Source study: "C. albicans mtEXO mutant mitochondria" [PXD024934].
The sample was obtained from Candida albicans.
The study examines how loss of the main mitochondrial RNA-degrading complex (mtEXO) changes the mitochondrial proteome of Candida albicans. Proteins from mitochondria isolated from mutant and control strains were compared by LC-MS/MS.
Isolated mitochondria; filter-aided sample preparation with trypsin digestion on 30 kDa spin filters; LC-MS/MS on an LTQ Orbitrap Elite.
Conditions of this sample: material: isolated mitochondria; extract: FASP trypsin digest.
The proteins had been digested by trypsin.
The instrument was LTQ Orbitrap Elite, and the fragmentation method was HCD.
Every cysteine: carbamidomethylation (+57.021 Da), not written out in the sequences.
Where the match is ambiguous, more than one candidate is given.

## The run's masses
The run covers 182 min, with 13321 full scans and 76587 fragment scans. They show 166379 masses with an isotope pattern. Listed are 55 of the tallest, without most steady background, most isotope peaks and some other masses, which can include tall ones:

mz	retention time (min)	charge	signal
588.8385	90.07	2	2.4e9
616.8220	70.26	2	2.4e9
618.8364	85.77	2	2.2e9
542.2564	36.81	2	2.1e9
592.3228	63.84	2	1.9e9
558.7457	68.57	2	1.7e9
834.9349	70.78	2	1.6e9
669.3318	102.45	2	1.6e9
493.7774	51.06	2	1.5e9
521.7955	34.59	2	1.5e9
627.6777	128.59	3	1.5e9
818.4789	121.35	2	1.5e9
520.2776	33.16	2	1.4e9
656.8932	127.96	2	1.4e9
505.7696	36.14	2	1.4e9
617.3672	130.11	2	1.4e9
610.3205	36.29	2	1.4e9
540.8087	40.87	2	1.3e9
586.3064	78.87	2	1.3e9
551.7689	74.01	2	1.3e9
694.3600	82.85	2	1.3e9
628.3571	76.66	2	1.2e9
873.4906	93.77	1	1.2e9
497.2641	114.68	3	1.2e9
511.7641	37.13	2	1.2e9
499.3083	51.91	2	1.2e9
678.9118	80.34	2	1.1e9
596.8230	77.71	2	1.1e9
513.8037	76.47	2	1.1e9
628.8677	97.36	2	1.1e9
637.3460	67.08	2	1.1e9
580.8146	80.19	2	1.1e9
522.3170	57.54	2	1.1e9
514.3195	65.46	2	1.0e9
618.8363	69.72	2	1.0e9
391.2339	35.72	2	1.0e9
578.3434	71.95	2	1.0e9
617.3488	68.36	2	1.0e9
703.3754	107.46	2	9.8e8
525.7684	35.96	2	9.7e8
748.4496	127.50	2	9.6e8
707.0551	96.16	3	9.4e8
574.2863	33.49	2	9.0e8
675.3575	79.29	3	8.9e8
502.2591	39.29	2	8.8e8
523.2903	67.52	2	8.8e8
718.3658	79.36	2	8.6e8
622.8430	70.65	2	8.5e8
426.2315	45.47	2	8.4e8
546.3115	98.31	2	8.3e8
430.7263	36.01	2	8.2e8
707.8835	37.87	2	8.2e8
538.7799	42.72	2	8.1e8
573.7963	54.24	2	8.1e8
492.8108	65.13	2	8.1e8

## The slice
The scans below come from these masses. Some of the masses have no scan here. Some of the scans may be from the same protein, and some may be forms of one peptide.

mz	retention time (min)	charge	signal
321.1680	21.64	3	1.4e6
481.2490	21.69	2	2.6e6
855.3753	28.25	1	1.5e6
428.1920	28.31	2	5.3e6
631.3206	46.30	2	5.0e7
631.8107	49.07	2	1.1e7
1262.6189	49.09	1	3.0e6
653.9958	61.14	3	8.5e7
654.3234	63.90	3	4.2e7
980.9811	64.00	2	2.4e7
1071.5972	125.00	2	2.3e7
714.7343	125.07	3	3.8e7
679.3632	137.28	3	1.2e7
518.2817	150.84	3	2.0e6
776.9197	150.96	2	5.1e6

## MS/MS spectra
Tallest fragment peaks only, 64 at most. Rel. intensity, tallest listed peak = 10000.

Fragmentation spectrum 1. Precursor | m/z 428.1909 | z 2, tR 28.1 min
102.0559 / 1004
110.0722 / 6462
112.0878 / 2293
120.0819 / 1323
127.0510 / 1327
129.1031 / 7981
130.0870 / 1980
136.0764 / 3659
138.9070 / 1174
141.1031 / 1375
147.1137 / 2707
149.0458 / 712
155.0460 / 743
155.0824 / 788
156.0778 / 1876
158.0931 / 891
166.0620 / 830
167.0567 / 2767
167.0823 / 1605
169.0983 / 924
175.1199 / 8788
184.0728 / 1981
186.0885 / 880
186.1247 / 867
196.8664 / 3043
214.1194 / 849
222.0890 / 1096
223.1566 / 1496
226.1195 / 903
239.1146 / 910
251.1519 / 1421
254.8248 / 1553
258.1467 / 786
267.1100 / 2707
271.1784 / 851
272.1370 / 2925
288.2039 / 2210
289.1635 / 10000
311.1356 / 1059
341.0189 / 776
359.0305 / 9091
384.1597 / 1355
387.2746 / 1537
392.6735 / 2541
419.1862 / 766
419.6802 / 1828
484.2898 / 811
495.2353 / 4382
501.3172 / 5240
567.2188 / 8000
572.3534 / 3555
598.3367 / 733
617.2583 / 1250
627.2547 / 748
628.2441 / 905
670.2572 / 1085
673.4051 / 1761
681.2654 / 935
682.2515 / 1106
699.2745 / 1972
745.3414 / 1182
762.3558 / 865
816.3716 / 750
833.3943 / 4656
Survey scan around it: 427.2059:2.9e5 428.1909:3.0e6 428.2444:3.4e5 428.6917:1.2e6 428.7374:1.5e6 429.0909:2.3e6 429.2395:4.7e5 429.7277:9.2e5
Best candidate: APGFGDNR + a sodium ion in place of a proton (+21.982 Da) (site open)
Match probability: 0.90
Other candidates: nothing close
Fragment matches:
112.0878	R-NH3 immonium
120.0819	F immonium
141.1031	a2
158.0931	y1-NH3
169.0983	b2
175.1199	y1
226.1195	b3
272.1370	y2-NH3
289.1635	y2
384.1597	y7-NH3 2+
392.6735	y7 2+
419.1862	precursor-H2O 2+
419.6802	precursor-NH3 2+
567.2188	b6
670.2572	y6-NH3
681.2654	b7

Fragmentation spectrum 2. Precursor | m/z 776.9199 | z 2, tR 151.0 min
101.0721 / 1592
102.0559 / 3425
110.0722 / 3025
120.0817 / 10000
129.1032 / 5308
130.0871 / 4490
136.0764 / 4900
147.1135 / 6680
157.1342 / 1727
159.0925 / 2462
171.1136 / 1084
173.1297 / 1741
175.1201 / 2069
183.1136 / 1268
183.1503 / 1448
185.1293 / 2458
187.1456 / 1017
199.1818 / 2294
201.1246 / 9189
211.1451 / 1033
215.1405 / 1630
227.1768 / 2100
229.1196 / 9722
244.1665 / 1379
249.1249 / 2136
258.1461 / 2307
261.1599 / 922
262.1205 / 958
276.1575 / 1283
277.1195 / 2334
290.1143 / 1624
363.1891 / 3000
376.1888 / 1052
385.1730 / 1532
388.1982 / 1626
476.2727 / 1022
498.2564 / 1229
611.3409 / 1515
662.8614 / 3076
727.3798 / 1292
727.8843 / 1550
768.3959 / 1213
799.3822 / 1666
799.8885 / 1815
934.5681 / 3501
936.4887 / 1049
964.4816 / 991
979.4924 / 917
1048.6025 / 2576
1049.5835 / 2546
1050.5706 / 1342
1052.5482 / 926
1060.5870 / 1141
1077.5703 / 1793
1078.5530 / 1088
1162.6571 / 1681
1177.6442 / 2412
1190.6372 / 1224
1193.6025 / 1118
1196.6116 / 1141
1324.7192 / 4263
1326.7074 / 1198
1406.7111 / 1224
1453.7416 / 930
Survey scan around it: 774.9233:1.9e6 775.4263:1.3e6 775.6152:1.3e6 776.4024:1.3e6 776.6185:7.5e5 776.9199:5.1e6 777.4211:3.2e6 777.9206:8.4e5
Best candidate: none found

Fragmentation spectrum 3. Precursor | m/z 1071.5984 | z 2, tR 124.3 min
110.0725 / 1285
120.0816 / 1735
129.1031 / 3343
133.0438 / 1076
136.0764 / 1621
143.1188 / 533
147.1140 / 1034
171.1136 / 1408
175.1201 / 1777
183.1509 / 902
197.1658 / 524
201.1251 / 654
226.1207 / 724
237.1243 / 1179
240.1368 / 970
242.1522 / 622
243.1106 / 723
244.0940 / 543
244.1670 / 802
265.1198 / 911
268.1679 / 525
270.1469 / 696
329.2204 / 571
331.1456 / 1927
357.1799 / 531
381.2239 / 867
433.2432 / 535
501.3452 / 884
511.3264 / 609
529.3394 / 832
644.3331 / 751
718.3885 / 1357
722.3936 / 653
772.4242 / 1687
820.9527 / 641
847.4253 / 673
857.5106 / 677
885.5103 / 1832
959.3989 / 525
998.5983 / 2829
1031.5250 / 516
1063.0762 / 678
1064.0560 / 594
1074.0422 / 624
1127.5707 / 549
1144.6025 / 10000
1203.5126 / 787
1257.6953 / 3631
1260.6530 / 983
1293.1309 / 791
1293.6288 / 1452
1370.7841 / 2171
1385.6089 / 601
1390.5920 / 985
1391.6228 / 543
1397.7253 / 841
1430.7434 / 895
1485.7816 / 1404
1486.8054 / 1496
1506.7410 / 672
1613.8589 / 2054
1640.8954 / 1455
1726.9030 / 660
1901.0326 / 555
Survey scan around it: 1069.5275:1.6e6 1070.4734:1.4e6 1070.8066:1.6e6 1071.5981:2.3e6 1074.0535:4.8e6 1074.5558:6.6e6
Best candidate: KISSIQDILPSLELSNQTR
Match probability: 0.99
Other candidates: nothing close
Fragment matches:
175.1201	y1
201.1251	IS internal
242.1522	IQ internal
243.1106	NQ internal
244.0940	QD internal
329.2204	b3
357.1799	IQD internal
501.3452	a5
511.3264	b5-H2O
529.3394	b5
718.3885	y6
772.4242	b7
847.4253	y7
857.5106	a8
885.5103	b8
998.5983	b9
1063.0762	precursor-NH3 2+
1127.5707	y10-NH3
1144.6025	y10
1257.6953	y11
1370.7841	y12
1485.7816	y13
1613.8589	y14
1901.0326	y17

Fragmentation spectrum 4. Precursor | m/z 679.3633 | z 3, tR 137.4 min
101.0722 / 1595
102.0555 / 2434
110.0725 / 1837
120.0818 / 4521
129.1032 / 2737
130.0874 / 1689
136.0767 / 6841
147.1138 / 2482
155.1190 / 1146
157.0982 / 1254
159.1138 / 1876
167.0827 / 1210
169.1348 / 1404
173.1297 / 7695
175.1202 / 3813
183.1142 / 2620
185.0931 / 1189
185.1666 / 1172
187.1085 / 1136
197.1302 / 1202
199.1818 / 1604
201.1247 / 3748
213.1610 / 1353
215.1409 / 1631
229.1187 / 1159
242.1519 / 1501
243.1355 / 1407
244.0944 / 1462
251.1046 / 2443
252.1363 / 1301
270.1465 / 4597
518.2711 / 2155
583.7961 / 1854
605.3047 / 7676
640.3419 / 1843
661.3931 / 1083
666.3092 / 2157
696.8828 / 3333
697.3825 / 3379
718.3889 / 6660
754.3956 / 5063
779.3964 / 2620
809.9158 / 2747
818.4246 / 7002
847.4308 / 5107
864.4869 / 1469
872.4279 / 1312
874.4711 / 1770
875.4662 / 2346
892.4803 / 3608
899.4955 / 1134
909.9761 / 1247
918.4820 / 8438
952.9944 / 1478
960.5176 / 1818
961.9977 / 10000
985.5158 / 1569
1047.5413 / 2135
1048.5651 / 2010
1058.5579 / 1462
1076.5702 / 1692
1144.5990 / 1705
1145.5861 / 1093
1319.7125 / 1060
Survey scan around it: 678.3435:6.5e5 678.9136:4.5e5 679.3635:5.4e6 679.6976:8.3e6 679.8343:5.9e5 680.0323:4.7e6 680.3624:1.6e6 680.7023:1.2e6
Compared with scan 3, this peptide measures about 106.11 Da lighter. Recurring here: scan 3's y1, y6, y7 and y10. Shifted by that mass: that scan's b7 to 666.3092 (b6 here), b8 to 779.3964 (b7 here), b9 to 892.4803 (b8 here).
Best candidate: ISSIQDILPSLELSNQTR plus a sodium ion in place of a proton (+21.982 Da), site not determined
Match probability: 0.90
Other candidates: nothing close
Fragment matches:
101.0722	Q immonium
102.0555	E immonium
157.0982	PS-CO internal
167.0827	PS-H2O internal
173.1297	a2
175.1202	y1
183.1142	b2-H2O
185.0931	PS internal
201.1247	b2
215.1409	LE-CO internal
242.1519	IQ internal
243.1355	LE internal
270.1465	b3-H2O
518.2711	y4
605.3047	y5
666.3092	b6
718.3889	y6
754.3956	y13 2+
779.3964	b7
809.9158	y14-NH3 2+
818.4246	y14 2+
847.4308	y7
864.4869	a8
874.4711	b8-H2O
892.4803	b8
909.9761	y16-NH3 2+
918.4820	y16 2+
952.9944	y17-H2O 2+
960.5176	y8
961.9977	y17 2+
1047.5413	y9
1048.5651	a10
1058.5579	b10-H2O
1076.5702	b10
1144.5990	y10

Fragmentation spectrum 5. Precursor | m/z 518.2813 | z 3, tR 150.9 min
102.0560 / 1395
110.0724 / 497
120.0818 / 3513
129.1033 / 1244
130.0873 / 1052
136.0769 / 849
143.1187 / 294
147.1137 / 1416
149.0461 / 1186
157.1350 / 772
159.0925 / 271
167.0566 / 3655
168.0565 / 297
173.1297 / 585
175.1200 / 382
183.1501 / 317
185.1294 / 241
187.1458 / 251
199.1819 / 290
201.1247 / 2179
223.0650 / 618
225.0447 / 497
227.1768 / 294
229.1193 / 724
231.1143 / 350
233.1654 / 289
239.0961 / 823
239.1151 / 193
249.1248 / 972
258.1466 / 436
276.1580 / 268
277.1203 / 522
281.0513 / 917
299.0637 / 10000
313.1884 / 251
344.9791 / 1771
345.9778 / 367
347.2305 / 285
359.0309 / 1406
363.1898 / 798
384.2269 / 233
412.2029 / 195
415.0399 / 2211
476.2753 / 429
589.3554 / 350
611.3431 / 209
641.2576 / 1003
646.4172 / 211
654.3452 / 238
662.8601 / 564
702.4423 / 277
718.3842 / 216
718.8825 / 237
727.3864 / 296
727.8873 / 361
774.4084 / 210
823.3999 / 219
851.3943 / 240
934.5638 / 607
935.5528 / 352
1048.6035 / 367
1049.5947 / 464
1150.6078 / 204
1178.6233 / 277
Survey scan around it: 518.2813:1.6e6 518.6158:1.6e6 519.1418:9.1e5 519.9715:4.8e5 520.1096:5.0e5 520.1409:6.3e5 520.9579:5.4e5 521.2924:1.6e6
Best candidate: VEFENPLILLSEK with a sodium ion in place of a proton (+21.982 Da) (unlocalised)
Match probability: 0.90
Other candidates: nothing close
Fragment matches:
102.0560	E immonium
120.0818	F immonium
129.1033	y1-H2O
130.0873	y1-NH3
147.1137	y1
201.1247	a2
229.1193	b2
258.1466	y2-H2O
276.1580	y2
363.1898	y3
476.2753	y4
589.3554	y5
641.2576	b5
654.3452	y11-NH3 2+
662.8601	y11 2+
702.4423	y6
718.3842	y12-H2O 2+
718.8825	y12-H2O 2+ iso1
727.3864	y12 2+
727.8873	y12 2+ iso1
823.3999	a7
851.3943	b7

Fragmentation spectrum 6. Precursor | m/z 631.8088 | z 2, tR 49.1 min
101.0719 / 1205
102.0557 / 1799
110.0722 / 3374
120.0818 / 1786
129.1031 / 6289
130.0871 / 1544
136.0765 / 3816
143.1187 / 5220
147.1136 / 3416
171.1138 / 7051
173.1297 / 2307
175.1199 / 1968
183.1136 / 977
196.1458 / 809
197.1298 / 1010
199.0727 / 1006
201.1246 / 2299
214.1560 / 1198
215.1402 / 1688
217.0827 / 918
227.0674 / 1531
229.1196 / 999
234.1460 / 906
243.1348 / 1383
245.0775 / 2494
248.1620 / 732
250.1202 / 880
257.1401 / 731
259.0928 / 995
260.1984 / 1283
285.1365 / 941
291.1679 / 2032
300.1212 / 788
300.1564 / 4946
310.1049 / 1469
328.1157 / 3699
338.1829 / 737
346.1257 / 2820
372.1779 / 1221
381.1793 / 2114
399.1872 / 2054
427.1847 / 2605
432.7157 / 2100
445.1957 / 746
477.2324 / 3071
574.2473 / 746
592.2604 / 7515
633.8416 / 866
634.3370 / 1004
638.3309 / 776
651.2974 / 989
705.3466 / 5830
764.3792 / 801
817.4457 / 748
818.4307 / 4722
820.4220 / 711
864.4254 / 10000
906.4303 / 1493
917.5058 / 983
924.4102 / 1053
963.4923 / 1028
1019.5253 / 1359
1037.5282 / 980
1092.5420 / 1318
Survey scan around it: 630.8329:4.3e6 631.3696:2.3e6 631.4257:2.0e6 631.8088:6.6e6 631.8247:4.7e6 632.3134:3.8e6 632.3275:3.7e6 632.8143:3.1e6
Best candidate: EDTVLLN(+0.98)GEGSK
Match probability: 0.99
Other candidates: nothing close
Fragment matches:
102.0557	a1
129.1031	y1-H2O
130.0871	y1-NH3
147.1136	y1
217.0827	a2
227.0674	b2-H2O
234.1460	y2
245.0775	b2
291.1679	y3
328.1157	b3-H2O
346.1257	b3
427.1847	b4-H2O
445.1957	b4
477.2324	y5
574.2473	y6-H2O
592.2604	y6
705.3466	y7
818.4307	y8
917.5058	y9

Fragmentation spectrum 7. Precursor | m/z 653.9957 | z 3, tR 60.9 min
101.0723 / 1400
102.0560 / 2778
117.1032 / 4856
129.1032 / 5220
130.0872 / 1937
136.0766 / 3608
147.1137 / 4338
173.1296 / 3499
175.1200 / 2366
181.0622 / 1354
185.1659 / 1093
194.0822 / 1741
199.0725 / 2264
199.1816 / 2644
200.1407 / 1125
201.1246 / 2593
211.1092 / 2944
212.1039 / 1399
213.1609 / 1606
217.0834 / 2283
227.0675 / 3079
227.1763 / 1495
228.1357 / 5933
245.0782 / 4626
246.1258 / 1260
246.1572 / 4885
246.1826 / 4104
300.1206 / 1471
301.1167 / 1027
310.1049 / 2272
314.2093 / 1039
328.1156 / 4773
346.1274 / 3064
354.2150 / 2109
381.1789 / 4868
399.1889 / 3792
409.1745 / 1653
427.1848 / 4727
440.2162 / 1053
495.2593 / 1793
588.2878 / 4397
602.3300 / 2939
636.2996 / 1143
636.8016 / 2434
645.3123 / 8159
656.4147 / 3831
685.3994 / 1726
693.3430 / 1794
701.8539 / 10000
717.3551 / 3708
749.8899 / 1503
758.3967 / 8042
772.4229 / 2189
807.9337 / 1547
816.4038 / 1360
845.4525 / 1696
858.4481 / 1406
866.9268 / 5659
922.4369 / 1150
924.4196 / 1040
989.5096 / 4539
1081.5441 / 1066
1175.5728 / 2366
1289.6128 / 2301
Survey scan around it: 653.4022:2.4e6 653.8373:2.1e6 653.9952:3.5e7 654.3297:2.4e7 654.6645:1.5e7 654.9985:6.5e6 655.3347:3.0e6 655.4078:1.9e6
Compared with scan 6, the neutral mass is about 697.36 Da heavier. Recurring here: scan 6's b2 and b3. Shifted by that mass: scan 6's y6 to 1289.6128 (y12 here).
Best candidate: EDTVLLNGEGSKDNLEAR
Match probability: 0.99
Other candidates: nothing close
Fragment matches:
102.0560	a1
173.1296	TV-CO internal
175.1200	y1
185.1659	VL-CO internal
199.1816	LL-CO internal
200.1407	LN-CO internal
201.1246	TV internal
213.1609	VL internal
217.0834	a2
227.0675	b2-H2O
227.1763	LL internal
228.1357	LN internal
245.0782	b2
246.1572	y2
301.1167	NGE internal
314.2093	TVL internal
328.1156	b3-H2O
346.1274	b3
427.1848	b4-H2O
495.2593	y9 2+
588.2878	y11 2+
602.3300	y5
636.2996	y12-H2O 2+
636.8016	y12-NH3 2+
645.3123	y12 2+
693.3430	y13-NH3 2+
701.8539	y13 2+
717.3551	y6
749.8899	y14-NH3 2+
758.3967	y14 2+
807.9337	y15 2+
845.4525	y7
858.4481	y16 2+
989.5096	y9
1175.5728	y11
1289.6128	y12

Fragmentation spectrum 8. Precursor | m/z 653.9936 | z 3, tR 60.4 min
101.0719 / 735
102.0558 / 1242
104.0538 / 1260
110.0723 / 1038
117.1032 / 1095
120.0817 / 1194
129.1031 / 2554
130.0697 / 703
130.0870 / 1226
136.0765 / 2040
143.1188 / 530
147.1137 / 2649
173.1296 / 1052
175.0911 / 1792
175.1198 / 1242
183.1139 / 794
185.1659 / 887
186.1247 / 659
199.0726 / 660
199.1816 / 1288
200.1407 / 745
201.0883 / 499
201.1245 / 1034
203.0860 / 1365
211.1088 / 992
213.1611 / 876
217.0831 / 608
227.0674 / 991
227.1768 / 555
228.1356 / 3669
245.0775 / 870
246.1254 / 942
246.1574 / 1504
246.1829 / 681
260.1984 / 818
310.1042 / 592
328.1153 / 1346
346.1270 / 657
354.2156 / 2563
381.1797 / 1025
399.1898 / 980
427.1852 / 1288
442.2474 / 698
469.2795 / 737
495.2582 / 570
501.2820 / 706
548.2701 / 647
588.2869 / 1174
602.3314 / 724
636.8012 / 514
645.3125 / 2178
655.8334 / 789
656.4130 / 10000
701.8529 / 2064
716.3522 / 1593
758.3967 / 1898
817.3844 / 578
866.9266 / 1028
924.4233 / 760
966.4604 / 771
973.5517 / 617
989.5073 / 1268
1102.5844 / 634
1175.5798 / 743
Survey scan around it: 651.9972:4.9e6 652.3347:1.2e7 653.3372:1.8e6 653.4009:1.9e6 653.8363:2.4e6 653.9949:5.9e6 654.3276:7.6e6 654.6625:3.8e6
The same precursor as scan 7. The peaks in common include that scan's y5, y9, y9 2+, y11, y11 2+, y12 2+, y13 2+ and y14 2+.
Best candidate: EDTVLLNGEGSKDNLEAR
Match probability: 0.99
Other candidates: nothing close
Fragment matches:
102.0558	a1
175.1198	y1
217.0831	a2
227.0674	b2-H2O
245.0775	b2
246.1574	y2
328.1153	b3-H2O
346.1270	b3
427.1852	b4-H2O
495.2582	y9 2+
588.2869	y11 2+
602.3314	y5
636.8012	y12-NH3 2+
645.3125	y12 2+
701.8529	y13 2+
758.3967	y14 2+
989.5073	y9
1175.5798	y11

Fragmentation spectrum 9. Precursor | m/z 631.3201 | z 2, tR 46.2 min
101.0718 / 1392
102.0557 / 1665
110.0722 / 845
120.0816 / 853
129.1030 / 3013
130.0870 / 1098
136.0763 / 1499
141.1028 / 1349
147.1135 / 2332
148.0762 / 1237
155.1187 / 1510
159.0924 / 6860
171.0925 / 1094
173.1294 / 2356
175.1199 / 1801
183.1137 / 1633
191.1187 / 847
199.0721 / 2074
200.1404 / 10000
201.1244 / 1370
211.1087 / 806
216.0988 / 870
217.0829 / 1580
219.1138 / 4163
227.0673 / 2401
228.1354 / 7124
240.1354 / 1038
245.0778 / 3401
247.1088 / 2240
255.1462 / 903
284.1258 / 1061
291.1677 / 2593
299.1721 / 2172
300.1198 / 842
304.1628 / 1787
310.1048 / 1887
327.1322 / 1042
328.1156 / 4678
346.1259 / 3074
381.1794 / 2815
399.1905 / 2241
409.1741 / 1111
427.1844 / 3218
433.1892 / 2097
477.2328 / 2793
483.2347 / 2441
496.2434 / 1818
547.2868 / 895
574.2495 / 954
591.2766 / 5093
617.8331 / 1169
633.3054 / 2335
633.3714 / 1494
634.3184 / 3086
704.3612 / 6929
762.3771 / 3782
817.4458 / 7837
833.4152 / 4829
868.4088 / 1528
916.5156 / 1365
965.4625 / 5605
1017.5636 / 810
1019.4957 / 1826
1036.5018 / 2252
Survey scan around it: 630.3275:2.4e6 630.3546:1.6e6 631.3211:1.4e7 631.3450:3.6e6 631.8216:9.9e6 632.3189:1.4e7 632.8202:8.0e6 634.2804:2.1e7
Against scan 6, the neutral mass is about 0.98 Da lighter. Recurring here: that scan's b2, b3, y1, y3 and y5. Shifted by that mass: scan 6's y6 to 591.2766, y7 to 704.3612, y8 to 817.4458, y9 to 916.5156.
Best candidate: EDTVLLNGEGSK
Match probability: 0.99
Other candidates: nothing close
Fragment matches:
102.0557	a1
129.1030	y1-H2O
130.0870	y1-NH3
147.1135	y1
217.0829	a2
227.0673	b2-H2O
245.0778	b2
291.1677	y3
328.1156	b3-H2O
346.1259	b3
427.1844	b4-H2O
477.2328	y5
574.2495	y6-NH3
591.2766	y6
704.3612	y7
817.4458	y8
916.5156	y9
1017.5636	y10
Apparently also in the isolation window: NIAPGESVYGEK, 2+, precursor 632.32. Ions: b2 228.1354, b3 299.1721, y4 496.2434, y8 868.4088, y9 965.4625, y10 1036.5018

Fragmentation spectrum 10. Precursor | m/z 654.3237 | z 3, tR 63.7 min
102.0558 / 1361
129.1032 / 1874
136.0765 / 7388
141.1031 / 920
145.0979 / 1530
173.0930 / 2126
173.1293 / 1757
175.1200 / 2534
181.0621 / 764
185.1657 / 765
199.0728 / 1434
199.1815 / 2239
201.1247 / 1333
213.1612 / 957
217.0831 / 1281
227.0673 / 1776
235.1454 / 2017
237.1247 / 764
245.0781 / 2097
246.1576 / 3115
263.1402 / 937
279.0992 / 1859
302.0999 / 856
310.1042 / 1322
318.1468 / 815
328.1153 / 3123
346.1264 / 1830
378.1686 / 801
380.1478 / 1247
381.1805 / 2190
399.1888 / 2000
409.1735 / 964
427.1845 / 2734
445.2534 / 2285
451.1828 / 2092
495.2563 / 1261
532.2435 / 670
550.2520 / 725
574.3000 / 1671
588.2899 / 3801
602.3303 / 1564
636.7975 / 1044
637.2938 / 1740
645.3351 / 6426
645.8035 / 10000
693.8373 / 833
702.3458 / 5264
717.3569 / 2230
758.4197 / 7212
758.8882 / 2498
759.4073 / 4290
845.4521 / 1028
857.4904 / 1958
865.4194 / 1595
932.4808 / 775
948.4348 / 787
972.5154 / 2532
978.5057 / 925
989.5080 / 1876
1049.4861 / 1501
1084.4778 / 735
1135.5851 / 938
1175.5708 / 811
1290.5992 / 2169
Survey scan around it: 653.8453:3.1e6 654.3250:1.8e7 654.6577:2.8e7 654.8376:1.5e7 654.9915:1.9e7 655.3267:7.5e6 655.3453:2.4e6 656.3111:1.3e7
Relative to scan 7, the neutral mass is about 0.98 Da heavier. The peaks in common include that scan's y2, y5, y6, y7, y9, y9 2+, y11 and y11 2+. Moved by the same mass, divided by the ion's charge: scan 7's y12 to 1290.5992, y12 2+ to 645.8035, y13 2+ to 702.3458, y14 2+ to 758.8882.
Best candidate: EDTVLLN(+0.98)GEGSKDNLEAR
Match probability: 0.99
Other candidates: nothing close
Fragment matches:
102.0558	a1
173.1293	TV-CO internal
175.1200	y1
185.1657	VL-CO internal
201.1247	TV internal
213.1612	VL internal
217.0831	a2
227.0673	b2-H2O
245.0781	b2
246.1576	y2
302.0999	N(+0.98)GE internal
328.1153	b3-H2O
346.1264	b3
427.1845	b4-H2O
495.2563	y9 2+
588.2899	y11 2+
602.3303	y5
636.7975	y12-H2O 2+
637.2938	y12-NH3 2+
645.8035	y12 2+
693.8373	y13-NH3 2+
702.3458	y13 2+
717.3569	y6
758.8882	y14 2+
845.4521	y7
932.4808	y8
989.5080	y9
1175.5708	y11
1290.5992	y12

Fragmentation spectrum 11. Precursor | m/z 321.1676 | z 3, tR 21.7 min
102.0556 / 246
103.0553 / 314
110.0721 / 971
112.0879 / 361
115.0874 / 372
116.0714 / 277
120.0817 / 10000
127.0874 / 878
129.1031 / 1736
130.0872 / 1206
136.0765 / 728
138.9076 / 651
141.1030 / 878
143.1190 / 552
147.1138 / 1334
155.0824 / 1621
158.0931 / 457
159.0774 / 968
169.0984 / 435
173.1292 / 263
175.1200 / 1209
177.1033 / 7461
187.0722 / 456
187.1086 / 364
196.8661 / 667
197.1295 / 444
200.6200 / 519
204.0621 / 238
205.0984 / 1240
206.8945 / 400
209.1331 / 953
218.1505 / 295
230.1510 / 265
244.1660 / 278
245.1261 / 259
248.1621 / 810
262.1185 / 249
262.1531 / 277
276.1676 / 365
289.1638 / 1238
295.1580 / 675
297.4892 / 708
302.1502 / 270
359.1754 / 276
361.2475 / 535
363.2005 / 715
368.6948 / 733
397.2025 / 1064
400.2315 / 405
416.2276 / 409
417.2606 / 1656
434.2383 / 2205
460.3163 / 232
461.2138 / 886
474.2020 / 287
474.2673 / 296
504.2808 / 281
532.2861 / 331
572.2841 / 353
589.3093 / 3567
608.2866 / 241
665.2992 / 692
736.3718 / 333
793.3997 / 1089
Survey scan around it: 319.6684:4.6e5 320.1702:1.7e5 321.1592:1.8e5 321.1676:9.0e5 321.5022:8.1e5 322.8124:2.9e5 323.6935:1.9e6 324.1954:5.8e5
Best candidate: APGFGDNRK
Match probability: 0.99
Other candidates: nothing close
Fragment matches:
112.0879	R-NH3 immonium
120.0817	F immonium
127.0874	PG-CO internal
129.1031	y1-H2O
130.0872	y1-NH3
141.1030	a2
147.1138	y1
155.0824	PG internal
169.0984	b2
177.1033	GF-CO internal
200.6200	y3-NH3 2+
205.0984	GF internal
209.1331	y3 2+
262.1185	GFG internal
295.1580	y5 2+
297.4892	y8 3+
302.1502	PGF internal
359.1754	PGFG internal
368.6948	y6 2+
397.2025	y7 2+
400.2315	y3-NH3
417.2606	y3
474.2020	PGFGD internal
532.2861	y4
572.2841	y5-NH3
589.3093	y5
736.3718	y6
793.3997	y7

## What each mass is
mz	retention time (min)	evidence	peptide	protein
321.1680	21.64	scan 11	APGFGDNRK	HSP60
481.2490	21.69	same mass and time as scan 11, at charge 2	APGFGDNRK	HSP60
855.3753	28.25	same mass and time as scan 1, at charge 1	APGFGDNR, carrying a sodium ion in place of a proton (+21.982 Da) at an undetermined site	HSP60
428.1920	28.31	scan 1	APGFGDNR plus a sodium ion in place of a proton (+21.982 Da), site not determined	HSP60
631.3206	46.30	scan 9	EDTVLLNGEGSK	HSP60
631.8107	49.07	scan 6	EDTVLLN(+0.98)GEGSK	HSP60
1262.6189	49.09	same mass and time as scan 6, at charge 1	EDTVLLN(+0.98)GEGSK	HSP60
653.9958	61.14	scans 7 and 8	EDTVLLNGEGSKDNLEAR	HSP60
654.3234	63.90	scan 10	EDTVLLN(+0.98)GEGSKDNLEAR	HSP60
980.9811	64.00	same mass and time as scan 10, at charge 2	EDTVLLN(+0.98)GEGSKDNLEAR	HSP60
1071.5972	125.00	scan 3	KISSIQDILPSLELSNQTR	HSP60
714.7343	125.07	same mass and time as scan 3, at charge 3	KISSIQDILPSLELSNQTR	HSP60
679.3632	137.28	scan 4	ISSIQDILPSLELSNQTR, carrying a sodium ion in place of a proton (+21.982 Da) at an undetermined site	HSP60
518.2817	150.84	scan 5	VEFENPLILLSEK plus a sodium ion in place of a proton (+21.982 Da), site not determined	HSP60
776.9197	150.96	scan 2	unlabelled	-

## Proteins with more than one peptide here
- Scans 1, 3, 4, 5, 6, 7, 8, 9, 10 and 11: 7 peptides of Heat shock protein 60, mitochondrial (HSP60, O74261). These scans cover residues 229-260, 294-302 and 344-361 of its 566 residues.